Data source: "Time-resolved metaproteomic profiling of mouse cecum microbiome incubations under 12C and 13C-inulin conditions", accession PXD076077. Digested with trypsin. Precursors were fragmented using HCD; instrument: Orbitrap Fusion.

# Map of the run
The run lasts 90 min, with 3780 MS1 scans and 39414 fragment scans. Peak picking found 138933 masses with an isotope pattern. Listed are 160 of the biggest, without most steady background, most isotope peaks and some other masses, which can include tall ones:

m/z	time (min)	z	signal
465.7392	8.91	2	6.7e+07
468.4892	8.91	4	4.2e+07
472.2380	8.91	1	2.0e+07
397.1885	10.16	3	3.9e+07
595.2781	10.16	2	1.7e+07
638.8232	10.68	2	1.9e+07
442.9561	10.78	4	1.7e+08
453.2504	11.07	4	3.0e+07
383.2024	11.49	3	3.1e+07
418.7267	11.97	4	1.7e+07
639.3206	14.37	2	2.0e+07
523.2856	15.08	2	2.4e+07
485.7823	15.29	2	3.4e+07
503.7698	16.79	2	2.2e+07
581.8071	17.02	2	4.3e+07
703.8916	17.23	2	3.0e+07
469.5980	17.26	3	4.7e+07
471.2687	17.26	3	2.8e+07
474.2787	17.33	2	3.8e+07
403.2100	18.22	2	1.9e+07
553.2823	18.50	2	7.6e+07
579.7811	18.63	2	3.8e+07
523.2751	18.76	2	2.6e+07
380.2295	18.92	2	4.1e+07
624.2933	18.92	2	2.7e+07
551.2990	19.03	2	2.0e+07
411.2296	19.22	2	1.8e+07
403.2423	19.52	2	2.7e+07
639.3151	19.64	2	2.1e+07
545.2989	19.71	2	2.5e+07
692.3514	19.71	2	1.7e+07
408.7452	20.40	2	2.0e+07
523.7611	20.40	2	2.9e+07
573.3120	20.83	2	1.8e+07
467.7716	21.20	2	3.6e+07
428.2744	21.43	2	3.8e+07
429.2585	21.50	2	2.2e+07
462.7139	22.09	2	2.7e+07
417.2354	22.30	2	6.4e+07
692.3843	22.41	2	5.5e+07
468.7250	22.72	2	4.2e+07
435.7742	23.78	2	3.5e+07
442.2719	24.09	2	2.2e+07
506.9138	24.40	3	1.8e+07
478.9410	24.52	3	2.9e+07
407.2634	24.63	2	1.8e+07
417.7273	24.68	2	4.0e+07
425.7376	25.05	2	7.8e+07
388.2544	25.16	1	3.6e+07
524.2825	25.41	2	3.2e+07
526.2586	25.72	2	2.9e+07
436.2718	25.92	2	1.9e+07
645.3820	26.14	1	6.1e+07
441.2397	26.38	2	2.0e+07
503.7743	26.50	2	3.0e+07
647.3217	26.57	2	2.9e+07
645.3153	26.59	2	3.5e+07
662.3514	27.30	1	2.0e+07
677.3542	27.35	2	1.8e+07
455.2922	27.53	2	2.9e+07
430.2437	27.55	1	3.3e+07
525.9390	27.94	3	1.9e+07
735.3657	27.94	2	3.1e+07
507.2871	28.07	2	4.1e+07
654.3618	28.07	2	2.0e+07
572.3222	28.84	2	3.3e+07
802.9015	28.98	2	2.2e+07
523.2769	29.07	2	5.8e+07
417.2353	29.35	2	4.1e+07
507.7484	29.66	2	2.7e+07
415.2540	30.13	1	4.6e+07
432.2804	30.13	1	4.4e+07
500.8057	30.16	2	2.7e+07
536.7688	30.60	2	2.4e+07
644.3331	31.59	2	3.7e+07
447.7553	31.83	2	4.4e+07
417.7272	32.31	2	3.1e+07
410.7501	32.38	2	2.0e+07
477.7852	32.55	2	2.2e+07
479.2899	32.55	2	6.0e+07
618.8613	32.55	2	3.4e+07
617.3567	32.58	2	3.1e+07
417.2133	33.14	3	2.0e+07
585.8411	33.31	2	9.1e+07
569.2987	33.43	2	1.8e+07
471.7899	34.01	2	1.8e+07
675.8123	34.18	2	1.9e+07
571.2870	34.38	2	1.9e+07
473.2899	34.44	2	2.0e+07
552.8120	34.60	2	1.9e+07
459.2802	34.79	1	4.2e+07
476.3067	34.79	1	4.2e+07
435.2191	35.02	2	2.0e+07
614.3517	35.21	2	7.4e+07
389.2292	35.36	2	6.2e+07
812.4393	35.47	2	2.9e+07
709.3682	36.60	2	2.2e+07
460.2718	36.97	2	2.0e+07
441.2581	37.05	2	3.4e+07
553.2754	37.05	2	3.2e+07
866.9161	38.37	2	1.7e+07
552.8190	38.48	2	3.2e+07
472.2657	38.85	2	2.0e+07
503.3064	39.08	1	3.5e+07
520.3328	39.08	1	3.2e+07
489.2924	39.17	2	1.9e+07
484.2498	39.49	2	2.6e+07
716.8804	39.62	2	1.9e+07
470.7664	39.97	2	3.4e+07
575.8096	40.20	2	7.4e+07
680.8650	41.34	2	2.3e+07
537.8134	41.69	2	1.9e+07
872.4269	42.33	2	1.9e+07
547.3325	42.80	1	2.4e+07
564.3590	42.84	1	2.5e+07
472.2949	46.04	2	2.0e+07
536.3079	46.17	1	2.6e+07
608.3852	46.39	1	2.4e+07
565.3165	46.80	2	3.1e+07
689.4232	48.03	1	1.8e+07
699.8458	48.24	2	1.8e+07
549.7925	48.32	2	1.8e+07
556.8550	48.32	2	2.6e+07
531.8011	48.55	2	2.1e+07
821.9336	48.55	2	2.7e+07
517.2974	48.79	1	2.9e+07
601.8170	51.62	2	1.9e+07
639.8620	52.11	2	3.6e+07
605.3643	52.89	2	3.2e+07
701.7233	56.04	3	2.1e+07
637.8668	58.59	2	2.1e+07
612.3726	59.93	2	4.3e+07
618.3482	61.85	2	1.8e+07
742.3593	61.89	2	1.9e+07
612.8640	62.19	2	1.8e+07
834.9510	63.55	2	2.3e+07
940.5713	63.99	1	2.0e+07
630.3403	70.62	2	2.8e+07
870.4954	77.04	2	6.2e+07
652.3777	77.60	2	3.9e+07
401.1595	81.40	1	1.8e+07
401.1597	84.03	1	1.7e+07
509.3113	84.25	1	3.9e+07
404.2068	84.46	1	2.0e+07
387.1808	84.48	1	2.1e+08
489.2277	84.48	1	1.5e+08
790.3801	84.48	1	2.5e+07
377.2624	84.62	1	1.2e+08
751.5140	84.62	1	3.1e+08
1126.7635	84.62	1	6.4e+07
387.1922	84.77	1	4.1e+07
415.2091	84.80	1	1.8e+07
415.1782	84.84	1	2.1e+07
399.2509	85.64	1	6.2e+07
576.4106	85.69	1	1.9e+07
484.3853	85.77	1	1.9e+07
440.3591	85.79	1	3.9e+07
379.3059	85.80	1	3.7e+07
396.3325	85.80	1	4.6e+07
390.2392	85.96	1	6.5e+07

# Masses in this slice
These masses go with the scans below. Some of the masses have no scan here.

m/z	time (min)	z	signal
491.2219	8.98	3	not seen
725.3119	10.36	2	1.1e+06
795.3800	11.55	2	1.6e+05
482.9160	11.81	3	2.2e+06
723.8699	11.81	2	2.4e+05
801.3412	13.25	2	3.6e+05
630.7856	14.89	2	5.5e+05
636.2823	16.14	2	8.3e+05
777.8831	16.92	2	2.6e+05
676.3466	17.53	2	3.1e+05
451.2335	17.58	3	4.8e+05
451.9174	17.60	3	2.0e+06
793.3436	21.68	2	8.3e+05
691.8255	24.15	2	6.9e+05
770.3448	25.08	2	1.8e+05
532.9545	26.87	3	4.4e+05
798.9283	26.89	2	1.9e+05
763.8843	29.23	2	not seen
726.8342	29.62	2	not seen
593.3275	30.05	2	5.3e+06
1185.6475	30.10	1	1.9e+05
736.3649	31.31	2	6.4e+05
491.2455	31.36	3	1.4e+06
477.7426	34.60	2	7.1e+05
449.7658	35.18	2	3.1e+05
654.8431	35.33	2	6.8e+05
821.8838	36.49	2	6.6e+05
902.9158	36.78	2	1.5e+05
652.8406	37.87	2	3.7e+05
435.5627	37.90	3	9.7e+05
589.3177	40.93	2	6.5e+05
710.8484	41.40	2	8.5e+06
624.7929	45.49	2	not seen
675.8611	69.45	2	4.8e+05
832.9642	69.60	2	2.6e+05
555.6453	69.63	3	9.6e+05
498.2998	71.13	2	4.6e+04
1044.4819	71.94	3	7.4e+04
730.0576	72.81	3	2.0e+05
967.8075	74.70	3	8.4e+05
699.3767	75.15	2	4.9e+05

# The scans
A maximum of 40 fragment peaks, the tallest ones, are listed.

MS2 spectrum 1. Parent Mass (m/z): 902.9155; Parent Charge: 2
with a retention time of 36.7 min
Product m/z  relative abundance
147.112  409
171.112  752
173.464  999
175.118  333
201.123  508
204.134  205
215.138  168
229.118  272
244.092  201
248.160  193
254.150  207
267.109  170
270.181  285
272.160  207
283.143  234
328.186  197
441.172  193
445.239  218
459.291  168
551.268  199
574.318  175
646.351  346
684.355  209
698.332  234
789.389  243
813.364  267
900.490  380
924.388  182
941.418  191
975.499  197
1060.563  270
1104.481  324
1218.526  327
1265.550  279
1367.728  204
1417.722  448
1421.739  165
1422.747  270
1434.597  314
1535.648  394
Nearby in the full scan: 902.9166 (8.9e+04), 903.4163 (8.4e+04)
Fragment ions:
147.112 y1
171.112 b2
248.160 y2
254.150 int AVT-H2O
270.181 b3
272.160 int AVT
551.268 y5
698.332 y6
813.364 y7
924.388 y8-NH3
941.418 y8
1104.481 y9
1218.526 y10
1434.597 y12
1535.648 y13
Sequences that fit: {"VAVTSENYQDFTDSTK": "firm, 99%"}

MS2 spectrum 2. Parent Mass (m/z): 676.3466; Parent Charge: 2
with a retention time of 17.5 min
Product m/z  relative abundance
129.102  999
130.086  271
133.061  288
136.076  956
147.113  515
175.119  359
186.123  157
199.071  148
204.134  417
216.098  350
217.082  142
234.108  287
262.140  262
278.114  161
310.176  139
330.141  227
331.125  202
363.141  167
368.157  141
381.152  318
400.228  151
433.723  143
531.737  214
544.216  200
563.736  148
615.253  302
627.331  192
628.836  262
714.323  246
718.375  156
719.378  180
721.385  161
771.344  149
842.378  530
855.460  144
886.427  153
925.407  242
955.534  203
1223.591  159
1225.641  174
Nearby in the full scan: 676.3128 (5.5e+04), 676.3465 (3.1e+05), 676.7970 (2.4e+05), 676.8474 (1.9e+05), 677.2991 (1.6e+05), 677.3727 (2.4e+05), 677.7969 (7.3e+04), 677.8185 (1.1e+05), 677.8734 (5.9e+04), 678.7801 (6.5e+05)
Fragment ions:
129.102 y1-H2O
130.086 y1-NH3
136.076 immonium Y
147.113 y1
186.123 y2-H2O
204.134 y2
886.427 b9
1223.591 y12
Sequences that fit: {"KAEGTDIGNYVGK": "good, 90%"}

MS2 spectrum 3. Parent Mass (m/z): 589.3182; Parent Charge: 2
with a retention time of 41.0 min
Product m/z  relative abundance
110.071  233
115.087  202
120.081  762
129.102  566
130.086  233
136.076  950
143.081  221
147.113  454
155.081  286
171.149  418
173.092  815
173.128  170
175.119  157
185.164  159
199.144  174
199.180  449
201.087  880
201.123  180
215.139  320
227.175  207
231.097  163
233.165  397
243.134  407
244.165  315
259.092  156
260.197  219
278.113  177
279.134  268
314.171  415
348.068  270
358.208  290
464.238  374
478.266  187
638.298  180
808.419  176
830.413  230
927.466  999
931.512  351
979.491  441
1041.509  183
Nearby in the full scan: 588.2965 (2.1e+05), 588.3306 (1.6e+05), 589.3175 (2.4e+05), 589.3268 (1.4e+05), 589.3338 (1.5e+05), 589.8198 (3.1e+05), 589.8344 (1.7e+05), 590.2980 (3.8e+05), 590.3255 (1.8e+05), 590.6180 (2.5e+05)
Fragment ions:
129.102 y1-H2O
130.086 y1-NH3
136.076 immonium Y
147.113 y1
171.149 a2
199.144 b2
314.171 b3
638.298 y5
979.491 y8
Sequences that fit: {"VVDLLCPYQK": "fair, 70%"}

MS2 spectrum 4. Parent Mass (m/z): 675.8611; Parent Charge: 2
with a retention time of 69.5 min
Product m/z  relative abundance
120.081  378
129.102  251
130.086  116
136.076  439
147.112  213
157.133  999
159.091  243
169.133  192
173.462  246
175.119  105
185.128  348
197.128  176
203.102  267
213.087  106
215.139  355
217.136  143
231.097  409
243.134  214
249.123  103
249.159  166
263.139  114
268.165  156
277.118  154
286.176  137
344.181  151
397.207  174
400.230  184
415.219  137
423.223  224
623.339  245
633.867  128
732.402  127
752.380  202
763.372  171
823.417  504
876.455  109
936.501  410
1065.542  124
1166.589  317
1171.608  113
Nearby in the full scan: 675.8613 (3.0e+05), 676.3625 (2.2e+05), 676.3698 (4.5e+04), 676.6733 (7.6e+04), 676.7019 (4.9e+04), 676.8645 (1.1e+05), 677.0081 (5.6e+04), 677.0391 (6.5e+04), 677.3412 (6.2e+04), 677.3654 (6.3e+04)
Fragment ions:
120.081 immonium F
129.102 y1-H2O
130.086 y1-NH3
147.112 y1
157.133 a2
185.128 b2
197.128 int IT-H2O
203.102 int TE-CO
213.087 int TE-H2O
215.139 int IT
231.097 int TE
243.134 int EL
249.123 int FE-CO
268.165 b3-H2O
277.118 int FE
286.176 b3
344.181 int ITE
397.207 b4-H2O
415.219 b4
423.223 y3
623.339 y5
752.380 y6
823.417 y7
936.501 y8
1065.542 y9
1166.589 y10
Sequences that fit: {"AITELAESLFEK": "firm, 99%"}

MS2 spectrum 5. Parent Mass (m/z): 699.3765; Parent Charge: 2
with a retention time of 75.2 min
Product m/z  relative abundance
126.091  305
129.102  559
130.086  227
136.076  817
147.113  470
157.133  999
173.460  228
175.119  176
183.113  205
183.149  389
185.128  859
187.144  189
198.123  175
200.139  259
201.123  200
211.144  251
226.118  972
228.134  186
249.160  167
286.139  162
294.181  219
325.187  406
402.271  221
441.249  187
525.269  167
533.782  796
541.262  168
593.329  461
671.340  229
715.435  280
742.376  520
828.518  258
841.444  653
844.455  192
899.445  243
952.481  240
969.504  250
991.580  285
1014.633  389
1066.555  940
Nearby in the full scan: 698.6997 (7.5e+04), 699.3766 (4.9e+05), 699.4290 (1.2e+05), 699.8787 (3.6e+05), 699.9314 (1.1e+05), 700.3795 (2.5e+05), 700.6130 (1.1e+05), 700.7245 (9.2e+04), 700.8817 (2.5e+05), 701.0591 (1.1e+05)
Fragment ions:
129.102 y1-H2O
130.086 y1-NH3
147.113 y1
157.133 a2
185.128 b2
198.123 int PQ-CO
200.139 int QV-CO
226.118 int PQ
228.134 int QV
294.181 y2
325.187 int PQV
441.249 y3
525.269 y9-NH3 2+
533.782 y9 2+
671.340 y5
742.376 y6
841.444 y7
952.481 y8-NH3
969.504 y8
1066.555 y9
Sequences that fit: {"ALFPQVATEFFK": "firm, 99%"}

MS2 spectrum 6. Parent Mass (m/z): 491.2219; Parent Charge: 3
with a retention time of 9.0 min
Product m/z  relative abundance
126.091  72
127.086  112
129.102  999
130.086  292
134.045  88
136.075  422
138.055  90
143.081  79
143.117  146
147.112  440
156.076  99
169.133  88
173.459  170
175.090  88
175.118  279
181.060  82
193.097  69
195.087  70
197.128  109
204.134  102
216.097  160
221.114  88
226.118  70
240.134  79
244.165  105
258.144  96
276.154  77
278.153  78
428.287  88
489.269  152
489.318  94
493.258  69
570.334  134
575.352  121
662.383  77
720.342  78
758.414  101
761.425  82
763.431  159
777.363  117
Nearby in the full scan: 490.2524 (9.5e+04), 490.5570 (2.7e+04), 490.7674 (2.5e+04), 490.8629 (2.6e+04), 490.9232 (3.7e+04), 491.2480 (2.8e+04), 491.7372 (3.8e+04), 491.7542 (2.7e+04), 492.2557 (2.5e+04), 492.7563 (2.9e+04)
Fragment ions: none
Sequences that fit: not identified

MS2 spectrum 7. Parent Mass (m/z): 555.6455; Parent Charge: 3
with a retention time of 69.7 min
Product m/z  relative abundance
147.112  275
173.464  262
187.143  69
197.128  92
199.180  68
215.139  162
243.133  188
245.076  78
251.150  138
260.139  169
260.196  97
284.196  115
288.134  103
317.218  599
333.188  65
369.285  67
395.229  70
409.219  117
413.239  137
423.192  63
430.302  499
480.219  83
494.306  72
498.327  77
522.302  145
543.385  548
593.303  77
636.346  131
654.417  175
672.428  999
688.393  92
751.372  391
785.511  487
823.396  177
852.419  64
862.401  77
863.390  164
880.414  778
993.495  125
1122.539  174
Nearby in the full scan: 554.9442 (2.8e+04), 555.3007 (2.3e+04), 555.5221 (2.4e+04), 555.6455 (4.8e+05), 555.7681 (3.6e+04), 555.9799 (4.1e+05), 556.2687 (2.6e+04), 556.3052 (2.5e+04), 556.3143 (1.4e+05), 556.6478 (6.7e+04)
Fragment ions:
147.112 y1
187.143 int TL-CO
197.128 int TL-H2O
215.139 int TL
243.133 int EL
245.076 int DE
251.150 int LH
260.196 y2
284.196 int ILG
317.218 y3
409.219 b4
413.239 int EILG
430.302 y4
480.219 int HLND
494.306 a5
522.302 b5
543.385 y5
636.346 b6
654.417 y6-H2O
672.428 y6
751.372 b7
785.511 y7
852.419 a8
862.401 b8-H2O
863.390 b8-NH3
880.414 b8
993.495 b9
1122.539 b10
Sequences that fit: {"GTLHLNDELEILGIK": "firm, 99%"}

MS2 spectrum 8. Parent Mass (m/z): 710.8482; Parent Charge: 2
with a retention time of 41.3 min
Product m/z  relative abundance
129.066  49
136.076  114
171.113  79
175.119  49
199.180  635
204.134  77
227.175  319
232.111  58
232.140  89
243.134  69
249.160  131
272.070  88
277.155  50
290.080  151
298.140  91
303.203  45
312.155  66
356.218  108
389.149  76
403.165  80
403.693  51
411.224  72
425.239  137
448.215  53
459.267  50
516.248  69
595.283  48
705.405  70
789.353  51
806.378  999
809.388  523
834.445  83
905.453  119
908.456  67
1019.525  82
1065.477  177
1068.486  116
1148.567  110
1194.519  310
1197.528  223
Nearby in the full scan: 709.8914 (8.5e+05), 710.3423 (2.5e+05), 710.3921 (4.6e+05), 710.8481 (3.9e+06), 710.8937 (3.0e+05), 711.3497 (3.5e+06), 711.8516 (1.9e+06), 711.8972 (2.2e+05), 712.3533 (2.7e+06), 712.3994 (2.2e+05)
Fragment ions:
175.119 y1
199.180 a2
227.175 b2
232.140 y2
243.134 int IE
272.070 int EC[Carbamidomethyl]-H2O
290.080 int EC[Carbamidomethyl]
356.218 b3
389.149 int EC[Carbamidomethyl]V
403.165 int IEC[Carbamidomethyl]
403.693 y7 2+
448.215 y4
516.248 b4
595.283 y5
789.353 y7-NH3
806.378 y7
809.388 b7-NH3
905.453 y8
1065.477 y9
1194.519 y10
Sequences that fit: {"IIEC[Carbamidomethyl]VPNFSEGR": "tentative, 50%", "LIEC[Carbamidomethyl]VPNFSEGR": "tentative, 50%"}
These differ only by I and L, which have the same mass.

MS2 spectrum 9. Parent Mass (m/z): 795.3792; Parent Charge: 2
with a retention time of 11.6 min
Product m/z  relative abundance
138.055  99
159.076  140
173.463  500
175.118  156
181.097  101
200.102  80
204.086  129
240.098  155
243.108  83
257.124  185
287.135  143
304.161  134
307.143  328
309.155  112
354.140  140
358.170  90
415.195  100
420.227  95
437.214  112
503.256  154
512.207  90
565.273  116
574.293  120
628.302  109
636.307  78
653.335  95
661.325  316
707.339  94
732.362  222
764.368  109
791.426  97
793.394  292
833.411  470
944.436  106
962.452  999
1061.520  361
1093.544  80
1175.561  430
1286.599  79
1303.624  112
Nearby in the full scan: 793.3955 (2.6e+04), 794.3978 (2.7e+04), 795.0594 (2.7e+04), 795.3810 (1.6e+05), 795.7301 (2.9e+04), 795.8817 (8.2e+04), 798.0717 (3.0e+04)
Fragment ions:
159.076 b2
175.118 y1
200.102 int AQ
243.108 int QN
257.124 int QQ
287.135 b3
304.161 y2
358.170 y7-NH3 2+
415.195 b4
503.256 y4
512.207 b5-NH3
574.293 y5
628.302 b6
661.325 y6
707.339 y13-H2O 2+
732.362 y7
833.411 y8
944.436 y9-H2O
962.452 y9
1061.520 y10
1175.561 y11
1286.599 b13
1303.624 y12
Sequences that fit: {"SAQQNVETASAAQER": "firm, 99%"}

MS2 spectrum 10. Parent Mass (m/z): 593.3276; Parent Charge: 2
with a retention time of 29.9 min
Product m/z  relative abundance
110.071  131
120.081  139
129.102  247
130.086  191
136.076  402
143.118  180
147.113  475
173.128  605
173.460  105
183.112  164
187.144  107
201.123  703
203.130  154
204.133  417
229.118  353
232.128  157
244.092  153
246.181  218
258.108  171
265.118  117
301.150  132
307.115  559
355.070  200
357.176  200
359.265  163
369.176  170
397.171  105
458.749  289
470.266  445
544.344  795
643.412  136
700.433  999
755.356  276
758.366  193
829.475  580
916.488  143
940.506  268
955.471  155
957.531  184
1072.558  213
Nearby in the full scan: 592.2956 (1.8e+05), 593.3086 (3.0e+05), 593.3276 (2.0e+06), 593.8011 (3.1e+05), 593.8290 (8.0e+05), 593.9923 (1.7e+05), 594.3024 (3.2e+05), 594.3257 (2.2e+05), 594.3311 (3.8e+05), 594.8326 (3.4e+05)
Fragment ions:
129.102 y1-H2O
130.086 y1-NH3
147.113 y1
201.123 a2
229.118 b2
244.092 int DQ
246.181 y2
258.108 int QE
357.176 b3
359.265 y3
470.266 y9-H2O 2+
544.344 y5
643.412 y6
700.433 y7
829.475 y8
940.506 y9-NH3
957.531 y9
1072.558 y10
Sequences that fit: {"LDQEGVGQLVK": "firm, 99%"}

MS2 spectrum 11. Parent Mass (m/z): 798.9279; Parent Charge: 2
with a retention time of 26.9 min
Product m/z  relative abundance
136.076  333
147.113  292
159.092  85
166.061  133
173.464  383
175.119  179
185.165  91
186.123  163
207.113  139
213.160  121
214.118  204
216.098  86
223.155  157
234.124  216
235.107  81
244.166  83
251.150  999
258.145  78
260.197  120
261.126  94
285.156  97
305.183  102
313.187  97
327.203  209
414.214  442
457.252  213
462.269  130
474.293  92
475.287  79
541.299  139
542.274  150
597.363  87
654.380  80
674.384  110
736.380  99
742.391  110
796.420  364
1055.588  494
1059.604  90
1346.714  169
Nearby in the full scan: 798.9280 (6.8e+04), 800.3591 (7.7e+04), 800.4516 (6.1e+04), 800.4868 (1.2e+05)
Fragment ions:
136.076 immonium Y
147.113 y1
223.155 a2
251.150 b2
285.156 int NAV
305.183 y3
414.214 b3
475.287 y5
542.274 b4
674.384 y7
742.391 y14 2+
1055.588 y11
1346.714 y13
Sequences that fit: {"LHYQPNAVAQGLASK": "firm, 99%"}

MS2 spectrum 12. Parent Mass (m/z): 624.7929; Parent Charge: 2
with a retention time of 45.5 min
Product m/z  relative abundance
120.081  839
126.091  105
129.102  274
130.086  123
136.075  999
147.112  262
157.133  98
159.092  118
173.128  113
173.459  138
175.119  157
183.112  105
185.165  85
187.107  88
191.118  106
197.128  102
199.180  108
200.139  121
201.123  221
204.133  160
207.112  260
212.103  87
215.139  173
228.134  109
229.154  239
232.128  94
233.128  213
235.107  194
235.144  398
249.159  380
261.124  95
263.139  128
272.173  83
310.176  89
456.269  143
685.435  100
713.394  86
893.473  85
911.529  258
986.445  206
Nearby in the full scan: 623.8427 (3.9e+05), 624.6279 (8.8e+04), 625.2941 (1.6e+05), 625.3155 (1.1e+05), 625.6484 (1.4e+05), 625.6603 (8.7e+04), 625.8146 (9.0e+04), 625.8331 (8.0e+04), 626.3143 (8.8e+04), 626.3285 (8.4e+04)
Fragment ions:
120.081 immonium F
129.102 y1-H2O
130.086 y1-NH3
136.075 immonium Y
147.112 y1
235.144 a2
263.139 b2
986.445 y8
Sequences that fit: {"YVYEIDGFDK": "tentative, 60%"}

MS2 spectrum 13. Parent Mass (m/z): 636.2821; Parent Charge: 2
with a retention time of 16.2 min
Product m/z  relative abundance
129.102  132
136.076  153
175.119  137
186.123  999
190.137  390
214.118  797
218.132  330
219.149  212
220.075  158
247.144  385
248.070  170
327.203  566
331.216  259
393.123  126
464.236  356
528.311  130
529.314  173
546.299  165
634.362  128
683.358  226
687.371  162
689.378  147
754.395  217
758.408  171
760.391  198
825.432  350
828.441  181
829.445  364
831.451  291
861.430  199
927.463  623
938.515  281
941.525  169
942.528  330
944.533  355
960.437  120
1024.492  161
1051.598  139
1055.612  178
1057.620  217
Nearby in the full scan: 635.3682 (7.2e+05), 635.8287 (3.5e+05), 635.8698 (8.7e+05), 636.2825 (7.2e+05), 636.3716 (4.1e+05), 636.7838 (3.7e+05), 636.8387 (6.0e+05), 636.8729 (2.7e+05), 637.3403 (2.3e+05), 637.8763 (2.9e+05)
Fragment ions:
129.102 y1-H2O
136.076 immonium Y
220.075 a2
248.070 b2
393.123 b3-H2O
760.391 y7
861.430 y8
1024.492 y9
Sequences that fit: {"C[Carbamidomethyl]SYTGEALDQK": "fair, 75%"}

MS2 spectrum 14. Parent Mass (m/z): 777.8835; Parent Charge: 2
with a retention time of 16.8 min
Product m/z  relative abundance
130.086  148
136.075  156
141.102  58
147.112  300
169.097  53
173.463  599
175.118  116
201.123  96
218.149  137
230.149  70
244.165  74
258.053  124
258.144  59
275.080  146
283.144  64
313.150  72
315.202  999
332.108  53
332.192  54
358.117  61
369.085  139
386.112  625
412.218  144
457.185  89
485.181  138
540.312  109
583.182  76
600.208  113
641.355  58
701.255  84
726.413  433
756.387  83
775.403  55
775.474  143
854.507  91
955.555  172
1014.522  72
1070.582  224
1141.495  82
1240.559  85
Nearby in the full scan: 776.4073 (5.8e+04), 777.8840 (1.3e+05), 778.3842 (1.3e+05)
Fragment ions:
130.086 y1-NH3
141.102 int PA-CO
147.112 y1
169.097 int PA
201.123 y2-NH3
218.149 y2
230.149 int TK
258.053 b2-NH3
275.080 b2
313.150 int PSQ
315.202 y3
358.117 a3
369.085 b3-NH3
386.112 b3
412.218 int PSQV
457.185 a4
485.181 b4
583.182 b5-NH3
600.208 b5
701.255 b6
726.413 y7
854.507 y8
955.555 y9
1070.582 y10
1141.495 b10
1240.559 b11
Sequences that fit: {"C[Carbamidomethyl]NQ[Ammonia-loss]VDTKPSQVPAK": "fair, 70%", "C[Carbamidomethyl]N[Ammonia-loss]QVDTKPSQVPAK": "speculative, 5%"}
Same sequence; the site is what is uncertain.

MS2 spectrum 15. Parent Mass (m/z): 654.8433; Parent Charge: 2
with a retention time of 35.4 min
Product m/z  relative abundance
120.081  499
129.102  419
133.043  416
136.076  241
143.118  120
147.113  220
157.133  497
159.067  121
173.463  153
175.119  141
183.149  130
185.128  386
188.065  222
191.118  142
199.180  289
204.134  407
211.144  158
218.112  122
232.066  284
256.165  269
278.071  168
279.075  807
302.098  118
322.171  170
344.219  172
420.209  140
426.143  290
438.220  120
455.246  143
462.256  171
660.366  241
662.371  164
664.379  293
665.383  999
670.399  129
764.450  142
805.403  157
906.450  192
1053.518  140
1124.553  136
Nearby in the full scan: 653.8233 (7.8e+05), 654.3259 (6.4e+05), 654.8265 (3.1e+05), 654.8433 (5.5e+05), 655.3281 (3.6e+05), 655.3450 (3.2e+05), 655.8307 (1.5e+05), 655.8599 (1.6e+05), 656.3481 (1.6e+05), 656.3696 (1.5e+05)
Fragment ions:
120.081 immonium F
129.102 y1-H2O
147.113 y1
157.133 a2
185.128 b2
204.134 y2
256.165 b3
420.209 y4
805.403 y8
906.450 y9
1053.518 y10
1124.553 y11
Sequences that fit: {"ALAFTSANISEGK": "firm, 99%"}

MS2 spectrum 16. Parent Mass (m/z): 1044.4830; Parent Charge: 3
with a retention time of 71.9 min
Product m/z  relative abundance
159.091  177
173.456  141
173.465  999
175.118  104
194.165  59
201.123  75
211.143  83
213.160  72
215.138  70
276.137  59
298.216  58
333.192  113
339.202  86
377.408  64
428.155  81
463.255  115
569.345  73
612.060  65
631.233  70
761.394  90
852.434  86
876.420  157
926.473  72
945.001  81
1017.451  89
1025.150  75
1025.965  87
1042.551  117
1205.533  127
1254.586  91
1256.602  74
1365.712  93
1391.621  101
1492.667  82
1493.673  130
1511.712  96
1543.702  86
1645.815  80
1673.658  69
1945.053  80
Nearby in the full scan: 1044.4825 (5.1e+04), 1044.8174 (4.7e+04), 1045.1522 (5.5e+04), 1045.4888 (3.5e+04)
Fragment ions:
159.091 immonium W
213.160 b2
333.192 y2
761.394 y7
876.420 y8
1205.533 y11
1254.586 b13
1391.621 y12
1492.667 y13
1493.673 y13 isotope
1511.712 b15
Sequences that fit: {"VLDVTHGSTEAGSWAQTWDDVDGGSQVWK": "good, 90%"}

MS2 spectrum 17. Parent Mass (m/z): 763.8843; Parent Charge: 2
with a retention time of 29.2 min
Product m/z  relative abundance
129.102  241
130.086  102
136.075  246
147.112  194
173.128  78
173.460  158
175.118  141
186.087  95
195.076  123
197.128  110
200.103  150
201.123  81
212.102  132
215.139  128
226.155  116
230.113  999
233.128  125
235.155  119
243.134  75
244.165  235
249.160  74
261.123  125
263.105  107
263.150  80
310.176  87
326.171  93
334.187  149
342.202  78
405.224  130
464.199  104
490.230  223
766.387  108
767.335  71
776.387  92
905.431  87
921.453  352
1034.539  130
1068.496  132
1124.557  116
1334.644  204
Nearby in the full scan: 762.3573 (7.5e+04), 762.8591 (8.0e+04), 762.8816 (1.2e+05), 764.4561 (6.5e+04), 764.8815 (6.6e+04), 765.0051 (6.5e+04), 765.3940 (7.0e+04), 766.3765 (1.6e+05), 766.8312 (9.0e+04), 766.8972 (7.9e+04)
Fragment ions: none
Sequences that fit: unidentified

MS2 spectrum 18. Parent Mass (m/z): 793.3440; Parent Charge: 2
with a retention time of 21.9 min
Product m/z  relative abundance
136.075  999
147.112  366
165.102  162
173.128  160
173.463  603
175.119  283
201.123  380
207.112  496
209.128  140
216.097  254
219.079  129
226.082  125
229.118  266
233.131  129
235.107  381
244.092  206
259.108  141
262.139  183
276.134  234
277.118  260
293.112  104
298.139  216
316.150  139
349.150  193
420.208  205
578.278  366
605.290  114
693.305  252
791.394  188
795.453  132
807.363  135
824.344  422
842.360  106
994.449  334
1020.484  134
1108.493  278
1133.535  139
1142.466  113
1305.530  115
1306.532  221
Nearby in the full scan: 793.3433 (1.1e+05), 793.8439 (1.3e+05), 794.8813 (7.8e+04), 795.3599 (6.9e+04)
Fragment ions:
136.075 immonium Y
147.112 y1
207.112 a2
216.097 int NE-CO
226.082 int NE-H2O
235.107 b2
244.092 int NE
262.139 y2
316.150 y3-NH3
349.150 b3
420.208 y4
578.278 y6
693.305 y7
824.344 y8
994.449 y10
1108.493 y11
1306.532 b13-H2O
Sequences that fit: {"YANENGLMDGTSADK": "firm, 99%"}

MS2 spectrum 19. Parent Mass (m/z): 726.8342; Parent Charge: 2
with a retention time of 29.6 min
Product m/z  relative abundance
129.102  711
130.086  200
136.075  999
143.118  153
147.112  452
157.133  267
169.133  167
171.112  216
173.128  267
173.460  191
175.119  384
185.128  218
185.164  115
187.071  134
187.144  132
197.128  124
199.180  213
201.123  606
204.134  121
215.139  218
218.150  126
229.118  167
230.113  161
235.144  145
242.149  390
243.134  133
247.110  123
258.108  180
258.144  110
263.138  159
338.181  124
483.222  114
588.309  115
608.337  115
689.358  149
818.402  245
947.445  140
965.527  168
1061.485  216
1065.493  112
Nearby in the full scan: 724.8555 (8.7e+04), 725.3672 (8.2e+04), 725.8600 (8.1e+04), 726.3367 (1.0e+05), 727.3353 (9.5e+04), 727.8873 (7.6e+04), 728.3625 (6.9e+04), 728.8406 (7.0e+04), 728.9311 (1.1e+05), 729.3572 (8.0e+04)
Fragment ions:
136.075 immonium Y
175.119 y1
201.123 a2
229.118 b2
588.309 y5
689.358 y6
818.402 y7
947.445 y8
1061.485 y9
Sequences that fit: {"DLYNEETAENVR": "firm, 99%"}

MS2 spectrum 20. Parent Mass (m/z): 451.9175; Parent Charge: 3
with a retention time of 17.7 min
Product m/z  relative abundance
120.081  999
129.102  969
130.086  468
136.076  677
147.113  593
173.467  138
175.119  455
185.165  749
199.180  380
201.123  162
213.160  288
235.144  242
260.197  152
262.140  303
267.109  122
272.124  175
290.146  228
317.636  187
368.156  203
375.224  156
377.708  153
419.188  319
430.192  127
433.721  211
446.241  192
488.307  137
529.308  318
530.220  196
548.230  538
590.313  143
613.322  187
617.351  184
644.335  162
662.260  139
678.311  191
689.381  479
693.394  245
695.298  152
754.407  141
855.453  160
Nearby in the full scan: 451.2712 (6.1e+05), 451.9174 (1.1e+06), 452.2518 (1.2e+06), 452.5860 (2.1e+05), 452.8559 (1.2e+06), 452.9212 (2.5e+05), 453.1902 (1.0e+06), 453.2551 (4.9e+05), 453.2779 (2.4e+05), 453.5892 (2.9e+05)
Fragment ions:
129.102 y1-H2O
130.086 y1-NH3
147.113 y1
262.140 y2
272.124 int GDV
368.156 int THE
375.224 y3
377.708 y6 2+
433.721 b8 2+
446.241 p-NH3 3+
488.307 y4
613.322 y11 2+
617.351 y5
754.407 y6
855.453 y7
Sequences that fit: {"KGDVVTHELLDK": "tentative, 50%", "KGDVVTHEILDK": "tentative, 50%"}
These differ only by I and L, which have the same mass.

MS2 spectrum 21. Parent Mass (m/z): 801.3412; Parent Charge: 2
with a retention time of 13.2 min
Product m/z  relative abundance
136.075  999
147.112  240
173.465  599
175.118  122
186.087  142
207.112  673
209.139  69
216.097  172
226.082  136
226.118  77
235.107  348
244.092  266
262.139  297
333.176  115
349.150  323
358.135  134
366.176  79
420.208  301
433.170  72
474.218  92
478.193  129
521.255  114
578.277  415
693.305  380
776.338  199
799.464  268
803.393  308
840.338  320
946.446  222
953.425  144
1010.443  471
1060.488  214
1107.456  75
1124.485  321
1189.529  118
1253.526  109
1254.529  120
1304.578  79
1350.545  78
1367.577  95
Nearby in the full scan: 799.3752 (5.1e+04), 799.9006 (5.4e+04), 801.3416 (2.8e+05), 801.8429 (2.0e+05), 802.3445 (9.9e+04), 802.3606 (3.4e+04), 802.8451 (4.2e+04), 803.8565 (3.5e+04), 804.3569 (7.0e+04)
Compared with scan 18, this peptide measures about 15.99 Da heavier. The peaks in common include scan 18's b2, b3, y1, y2, y4, y6 and y7. Shifted by that mass: scan 18's y8 to 840.338, y10 to 1010.443, y11 to 1124.485.
Fragment ions:
136.075 immonium Y
147.112 y1
186.087 int AN
207.112 a2
216.097 int NE-CO
226.082 int NE-H2O
235.107 b2
244.092 int NE
262.139 y2
333.176 y3
349.150 b3
358.135 int NEN
420.208 y4
478.193 b4
521.255 y5
578.277 y6
693.305 y7
776.338 y8-CH4SO
840.338 y8
946.446 y10-CH4SO
953.425 y9
1010.443 y10
1060.488 y11-CH4SO
1107.456 y11-NH3
1124.485 y11
1189.529 y12-CH4SO
1253.526 y12
1254.529 y12 isotope
1350.545 y13-NH3
1367.577 y13
Sequences that fit: {"YANENGLM[Oxidation]DGTSADK": "firm, 99%"}

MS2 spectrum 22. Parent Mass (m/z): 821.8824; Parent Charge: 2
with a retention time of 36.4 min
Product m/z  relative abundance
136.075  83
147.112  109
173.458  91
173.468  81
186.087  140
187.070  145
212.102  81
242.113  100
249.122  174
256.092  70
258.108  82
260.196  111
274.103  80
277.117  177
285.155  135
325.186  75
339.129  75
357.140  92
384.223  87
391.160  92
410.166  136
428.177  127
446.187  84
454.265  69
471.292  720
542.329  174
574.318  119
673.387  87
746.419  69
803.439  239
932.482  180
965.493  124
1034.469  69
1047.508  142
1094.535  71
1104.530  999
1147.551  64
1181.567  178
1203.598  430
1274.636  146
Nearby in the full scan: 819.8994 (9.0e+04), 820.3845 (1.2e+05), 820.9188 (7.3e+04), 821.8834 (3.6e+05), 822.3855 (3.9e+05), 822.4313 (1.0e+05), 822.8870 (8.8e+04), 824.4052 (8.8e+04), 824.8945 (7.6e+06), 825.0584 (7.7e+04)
Fragment ions:
136.075 immonium Y
147.112 y1
249.122 a2
260.196 y2
277.117 b2
391.160 b3
673.387 y6
1147.551 y10-H2O
Sequences that fit: {"FENSEEYALGNEIK": "fair, 80%"}

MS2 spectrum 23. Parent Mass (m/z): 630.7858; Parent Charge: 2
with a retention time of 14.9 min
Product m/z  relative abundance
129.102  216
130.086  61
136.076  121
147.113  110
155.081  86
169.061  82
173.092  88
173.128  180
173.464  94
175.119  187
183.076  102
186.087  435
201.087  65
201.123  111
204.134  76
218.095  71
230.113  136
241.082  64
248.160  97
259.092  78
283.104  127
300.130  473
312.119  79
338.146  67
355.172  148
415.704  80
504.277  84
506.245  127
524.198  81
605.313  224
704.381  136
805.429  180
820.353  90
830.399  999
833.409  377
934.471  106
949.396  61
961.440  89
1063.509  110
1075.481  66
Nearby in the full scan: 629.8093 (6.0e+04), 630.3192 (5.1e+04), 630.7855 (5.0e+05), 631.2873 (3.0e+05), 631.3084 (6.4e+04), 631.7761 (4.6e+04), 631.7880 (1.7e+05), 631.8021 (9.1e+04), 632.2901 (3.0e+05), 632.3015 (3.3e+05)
Fragment ions:
169.061 b2-NH3
175.119 y1
186.087 b2
283.104 b3-NH3
300.130 b3
415.704 y7 2+
504.277 y4
830.399 y7
961.440 y8
1075.481 y9
Sequences that fit: {"ANNMPNDTIDR": "firm, 99%"}

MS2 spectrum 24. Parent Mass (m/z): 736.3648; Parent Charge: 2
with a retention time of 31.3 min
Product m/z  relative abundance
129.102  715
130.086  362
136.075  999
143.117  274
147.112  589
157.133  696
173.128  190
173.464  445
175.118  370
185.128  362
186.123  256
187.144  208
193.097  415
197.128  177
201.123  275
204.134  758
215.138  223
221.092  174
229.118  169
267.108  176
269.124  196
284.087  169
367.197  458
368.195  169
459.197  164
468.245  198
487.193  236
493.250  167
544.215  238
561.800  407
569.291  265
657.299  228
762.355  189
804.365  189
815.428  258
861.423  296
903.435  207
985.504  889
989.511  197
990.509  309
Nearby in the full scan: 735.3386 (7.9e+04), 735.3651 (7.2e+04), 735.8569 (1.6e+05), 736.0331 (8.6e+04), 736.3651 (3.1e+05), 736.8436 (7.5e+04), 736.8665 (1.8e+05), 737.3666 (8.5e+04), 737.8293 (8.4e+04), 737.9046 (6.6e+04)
Fragment ions:
129.102 y1-H2O
130.086 y1-NH3
136.075 immonium Y
147.112 y1
173.128 int VT-CO
186.123 y2-H2O
193.097 a2
201.123 int VT
204.134 y2
221.092 b2
267.108 int EH
367.197 y3
459.197 a4
468.245 y4
487.193 b4
544.215 b5
561.800 y10 2+
569.291 y5
657.299 b6
804.365 b7
815.428 y7
903.435 b8
Sequences that fit: {"GYEHGIFVTTYGK": "firm, 99%"}

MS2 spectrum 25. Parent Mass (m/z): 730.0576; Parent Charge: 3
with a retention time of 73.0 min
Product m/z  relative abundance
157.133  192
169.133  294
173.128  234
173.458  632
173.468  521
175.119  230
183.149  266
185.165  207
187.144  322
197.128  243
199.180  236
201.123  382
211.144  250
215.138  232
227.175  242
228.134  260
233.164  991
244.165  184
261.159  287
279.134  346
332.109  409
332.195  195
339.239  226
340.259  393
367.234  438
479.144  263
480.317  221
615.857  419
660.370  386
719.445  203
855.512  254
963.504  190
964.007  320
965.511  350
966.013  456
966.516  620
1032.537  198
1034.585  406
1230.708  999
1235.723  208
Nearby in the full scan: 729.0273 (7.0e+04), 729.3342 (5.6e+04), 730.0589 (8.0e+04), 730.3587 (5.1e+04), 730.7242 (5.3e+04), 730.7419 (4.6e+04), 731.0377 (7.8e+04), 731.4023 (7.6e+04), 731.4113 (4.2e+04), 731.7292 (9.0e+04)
Fragment ions:
332.109 b3
339.239 int PIK
367.234 int PIGV
479.144 b4
480.317 int PIGVI
615.857 y11 2+
719.445 y6
855.512 y16 2+
1034.585 y9
1230.708 y11
Sequences that fit: {"TDDM[Oxidation]PIGVIPVDSLFSPIKK": "good, 90%"}

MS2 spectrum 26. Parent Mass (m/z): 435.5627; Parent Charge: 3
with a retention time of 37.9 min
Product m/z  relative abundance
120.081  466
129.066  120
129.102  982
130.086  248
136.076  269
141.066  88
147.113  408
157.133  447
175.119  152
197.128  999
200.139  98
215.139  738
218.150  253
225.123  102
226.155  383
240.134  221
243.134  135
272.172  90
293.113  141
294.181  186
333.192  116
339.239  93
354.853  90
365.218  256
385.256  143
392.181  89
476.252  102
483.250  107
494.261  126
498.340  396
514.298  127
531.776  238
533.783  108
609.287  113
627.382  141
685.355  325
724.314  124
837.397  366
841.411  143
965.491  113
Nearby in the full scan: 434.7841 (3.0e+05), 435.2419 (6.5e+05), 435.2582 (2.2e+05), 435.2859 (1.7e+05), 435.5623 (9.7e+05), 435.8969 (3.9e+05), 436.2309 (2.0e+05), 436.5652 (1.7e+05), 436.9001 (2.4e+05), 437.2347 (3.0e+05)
Fragment ions:
120.081 immonium F
129.102 y1-H2O
130.086 y1-NH3
147.113 y1
200.139 y2-H2O
215.139 a2
218.150 y2
225.123 b2-H2O
243.134 b2
339.239 int LPK
354.853 y9 3+
365.218 y3
476.252 y4-H2O
483.250 y8 2+
494.261 y4
531.776 y9 2+
609.287 y5
724.314 y6
837.397 y7
965.491 y8
Sequences that fit: {"ELPKLDDEFAK": "firm, 99%"}

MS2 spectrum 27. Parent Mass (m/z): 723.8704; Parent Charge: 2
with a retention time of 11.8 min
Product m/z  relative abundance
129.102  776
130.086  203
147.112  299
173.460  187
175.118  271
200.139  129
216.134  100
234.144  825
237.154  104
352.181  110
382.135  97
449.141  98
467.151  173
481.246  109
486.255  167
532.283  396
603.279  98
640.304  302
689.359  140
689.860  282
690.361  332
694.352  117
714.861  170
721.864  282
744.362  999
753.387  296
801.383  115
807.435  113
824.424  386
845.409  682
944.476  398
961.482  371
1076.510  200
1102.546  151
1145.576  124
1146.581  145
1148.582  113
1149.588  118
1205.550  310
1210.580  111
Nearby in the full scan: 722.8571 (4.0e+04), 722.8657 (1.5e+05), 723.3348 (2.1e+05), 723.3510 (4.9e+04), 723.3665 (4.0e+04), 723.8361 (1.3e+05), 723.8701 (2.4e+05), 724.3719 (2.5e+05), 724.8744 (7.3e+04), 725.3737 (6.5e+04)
Fragment ions:
175.118 y1
382.135 int EDH
481.246 y8 2+
486.255 b4
603.279 y10 2+
640.304 y5
694.352 b6
714.861 p-H2O 2+
753.387 y6
807.435 b7
824.424 y7
961.482 y8
1076.510 y9
1205.550 y10
Sequences that fit: {"KIEDHAISYTNR": "firm, 99%"}

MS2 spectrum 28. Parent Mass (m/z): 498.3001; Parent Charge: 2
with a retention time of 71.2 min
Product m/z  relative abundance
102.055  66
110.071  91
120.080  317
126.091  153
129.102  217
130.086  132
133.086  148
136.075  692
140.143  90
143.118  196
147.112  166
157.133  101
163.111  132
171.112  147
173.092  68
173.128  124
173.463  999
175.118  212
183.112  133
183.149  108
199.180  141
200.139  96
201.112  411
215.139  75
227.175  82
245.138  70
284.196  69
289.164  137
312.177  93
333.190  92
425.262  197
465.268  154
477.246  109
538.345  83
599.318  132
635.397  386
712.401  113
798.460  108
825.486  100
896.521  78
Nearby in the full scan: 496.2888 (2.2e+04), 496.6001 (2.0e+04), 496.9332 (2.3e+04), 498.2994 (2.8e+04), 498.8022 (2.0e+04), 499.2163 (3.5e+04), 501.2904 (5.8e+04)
Fragment ions:
120.080 immonium F
129.102 y1-H2O
130.086 y1-NH3
143.118 a2
147.112 y1
171.112 b2
284.196 b3
599.318 y5
712.401 y6
825.486 y7
896.521 y8
Sequences that fit: {"VAILGFTFK": "firm, 99%"}

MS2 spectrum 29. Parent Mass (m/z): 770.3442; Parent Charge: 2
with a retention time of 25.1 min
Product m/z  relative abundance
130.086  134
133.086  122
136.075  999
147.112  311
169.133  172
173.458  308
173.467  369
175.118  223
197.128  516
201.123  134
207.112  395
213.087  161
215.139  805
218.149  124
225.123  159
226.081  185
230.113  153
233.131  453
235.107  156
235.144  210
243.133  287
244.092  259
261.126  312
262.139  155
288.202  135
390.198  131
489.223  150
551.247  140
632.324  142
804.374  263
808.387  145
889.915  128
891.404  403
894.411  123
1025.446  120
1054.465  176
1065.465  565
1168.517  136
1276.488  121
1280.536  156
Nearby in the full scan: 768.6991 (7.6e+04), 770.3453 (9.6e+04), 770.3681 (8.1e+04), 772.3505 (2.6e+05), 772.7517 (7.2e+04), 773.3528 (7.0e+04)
Fragment ions:
130.086 y1-NH3
136.075 immonium Y
147.112 y1
215.139 a2
225.123 b2-H2O
226.081 int EN-H2O
243.133 b2
244.092 int EN
262.139 y2
390.198 y3
632.324 y5
804.374 y7
891.404 y8
1054.465 y9
1168.517 y10
1280.536 y11-NH3
Sequences that fit: {"EIENYSGDELQDK": "firm, 99%"}

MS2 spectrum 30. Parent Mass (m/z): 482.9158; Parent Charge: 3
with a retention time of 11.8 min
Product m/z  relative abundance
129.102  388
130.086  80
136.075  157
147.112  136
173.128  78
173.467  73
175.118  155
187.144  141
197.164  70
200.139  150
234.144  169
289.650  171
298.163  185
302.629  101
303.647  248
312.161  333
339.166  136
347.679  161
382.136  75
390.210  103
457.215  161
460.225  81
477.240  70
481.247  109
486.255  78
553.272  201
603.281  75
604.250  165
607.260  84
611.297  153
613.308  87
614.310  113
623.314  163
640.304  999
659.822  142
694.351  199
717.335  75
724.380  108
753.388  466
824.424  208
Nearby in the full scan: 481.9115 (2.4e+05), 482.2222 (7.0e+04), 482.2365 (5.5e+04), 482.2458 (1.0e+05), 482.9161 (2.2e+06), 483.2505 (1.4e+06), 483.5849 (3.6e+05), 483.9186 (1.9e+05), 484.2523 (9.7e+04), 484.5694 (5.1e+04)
The same neutral mass as scan 27, in a different charge state and at about the same time. Recurring here: that scan's b4, b6, y1, y5, y6, y7, y8 2+ and y10 2+.
Fragment ions:
136.075 immonium Y
175.118 y1
303.647 b5-NH3 2+
312.161 b5 2+
339.166 b6-NH3 2+
347.679 b6 2+
382.136 int EDH
390.210 y3
477.240 p-NH3 3+
481.247 y8 2+
486.255 b4
553.272 y4
603.281 y10 2+
623.314 b5
640.304 y5
659.822 y11 2+
694.351 b6
753.388 y6
824.424 y7
Sequences that fit: {"KIEDHAISYTNR": "firm, 99%"}

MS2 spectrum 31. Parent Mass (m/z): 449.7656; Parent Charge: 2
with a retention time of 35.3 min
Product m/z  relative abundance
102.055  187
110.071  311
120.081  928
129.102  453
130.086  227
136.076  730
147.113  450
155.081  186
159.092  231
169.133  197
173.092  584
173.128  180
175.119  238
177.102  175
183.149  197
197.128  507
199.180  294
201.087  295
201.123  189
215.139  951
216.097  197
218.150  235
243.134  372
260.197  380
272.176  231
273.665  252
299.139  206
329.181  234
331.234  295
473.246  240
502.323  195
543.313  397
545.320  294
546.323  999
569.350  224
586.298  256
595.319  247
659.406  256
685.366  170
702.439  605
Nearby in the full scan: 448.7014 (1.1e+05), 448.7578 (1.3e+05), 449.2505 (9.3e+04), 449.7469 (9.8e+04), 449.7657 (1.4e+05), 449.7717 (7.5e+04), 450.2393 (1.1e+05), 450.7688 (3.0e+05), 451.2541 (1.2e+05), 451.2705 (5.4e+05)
Fragment ions:
102.055 immonium E
129.102 y1-H2O
130.086 y1-NH3
147.113 y1
215.139 a2
243.134 b2
260.197 y2
543.313 y5
Sequences that fit: {"IEIPEGIK": "speculative, 25%", "IELPEGLK": "speculative, 25%", "IEIPEGLK": "speculative, 25%"}
These differ only by I and L, which have the same mass.

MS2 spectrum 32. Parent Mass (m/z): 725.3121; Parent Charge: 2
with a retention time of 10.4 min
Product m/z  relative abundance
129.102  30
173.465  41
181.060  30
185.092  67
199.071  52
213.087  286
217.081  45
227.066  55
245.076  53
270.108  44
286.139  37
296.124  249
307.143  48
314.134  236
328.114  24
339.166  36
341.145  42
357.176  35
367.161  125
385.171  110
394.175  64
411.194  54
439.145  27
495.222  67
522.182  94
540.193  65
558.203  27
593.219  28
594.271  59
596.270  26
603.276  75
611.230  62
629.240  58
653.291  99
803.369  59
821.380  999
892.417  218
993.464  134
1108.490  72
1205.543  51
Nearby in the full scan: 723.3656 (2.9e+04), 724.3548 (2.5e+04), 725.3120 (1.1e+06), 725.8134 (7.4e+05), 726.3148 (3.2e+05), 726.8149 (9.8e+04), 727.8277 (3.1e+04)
Fragment ions:
129.102 y1-H2O
185.092 int DP-CO
213.087 int DP
217.081 a2
227.066 b2-H2O
245.076 b2
307.143 y2
314.134 a3
328.114 int DPD
385.171 int PDTA
394.175 y3
411.194 y8 2+
439.145 b4-H2O
495.222 y4
540.193 b5-H2O
558.203 b5
594.271 y12-H2O 2+
596.270 y5
603.276 y12 2+
611.230 b6-H2O
629.240 b6
653.291 y6
803.369 y8-H2O
821.380 y8
892.417 y9
993.464 y10
1108.490 y11
1205.543 y12
Sequences that fit: {"EDPDTAPAGTTSC[Carbamidomethyl]K": "firm, 99%"}

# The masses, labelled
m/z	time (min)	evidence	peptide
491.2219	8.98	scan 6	unassigned
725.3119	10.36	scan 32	EDPDTAPAGTTSC[Carbamidomethyl]K
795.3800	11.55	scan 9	SAQQNVETASAAQER
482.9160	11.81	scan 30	KIEDHAISYTNR
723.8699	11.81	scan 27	KIEDHAISYTNR
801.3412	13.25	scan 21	YANENGLM[Oxidation]DGTSADK
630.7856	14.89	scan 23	ANNMPNDTIDR
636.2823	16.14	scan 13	C[Carbamidomethyl]SYTGEALDQK (uncertain)
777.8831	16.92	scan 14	C[Carbamidomethyl]NQ[Ammonia-loss]VDTKPSQVPAK (uncertain)
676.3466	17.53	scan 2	KAEGTDIGNYVGK
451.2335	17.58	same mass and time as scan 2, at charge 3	KAEGTDIGNYVGK
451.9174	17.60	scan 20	KGDVVTHELLDK (I or L uncertain)
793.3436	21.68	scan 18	YANENGLMDGTSADK
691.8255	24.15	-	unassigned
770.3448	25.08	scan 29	EIENYSGDELQDK
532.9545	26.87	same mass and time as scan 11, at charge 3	LHYQPNAVAQGLASK
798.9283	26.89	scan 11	LHYQPNAVAQGLASK
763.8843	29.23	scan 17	unassigned
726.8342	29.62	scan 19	DLYNEETAENVR
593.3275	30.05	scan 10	LDQEGVGQLVK
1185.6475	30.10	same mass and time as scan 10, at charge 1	LDQEGVGQLVK
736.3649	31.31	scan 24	GYEHGIFVTTYGK
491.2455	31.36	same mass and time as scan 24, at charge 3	GYEHGIFVTTYGK
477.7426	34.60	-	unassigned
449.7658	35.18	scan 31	IEIPEGIK (only a guess)
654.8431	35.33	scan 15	ALAFTSANISEGK
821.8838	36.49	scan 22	FENSEEYALGNEIK (uncertain)
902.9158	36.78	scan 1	VAVTSENYQDFTDSTK
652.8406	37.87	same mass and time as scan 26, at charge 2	ELPKLDDEFAK
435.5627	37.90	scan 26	ELPKLDDEFAK
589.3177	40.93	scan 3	VVDLLCPYQK (uncertain)
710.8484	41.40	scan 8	IIEC[Carbamidomethyl]VPNFSEGR (I or L uncertain)
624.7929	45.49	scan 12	YVYEIDGFDK (uncertain)
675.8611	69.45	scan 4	AITELAESLFEK
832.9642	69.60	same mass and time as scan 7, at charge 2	GTLHLNDELEILGIK
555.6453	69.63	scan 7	GTLHLNDELEILGIK
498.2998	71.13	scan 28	VAILGFTFK
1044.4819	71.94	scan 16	VLDVTHGSTEAGSWAQTWDDVDGGSQVWK
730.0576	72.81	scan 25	TDDM[Oxidation]PIGVIPVDSLFSPIKK
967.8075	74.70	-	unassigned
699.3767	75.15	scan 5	ALFPQVATEFFK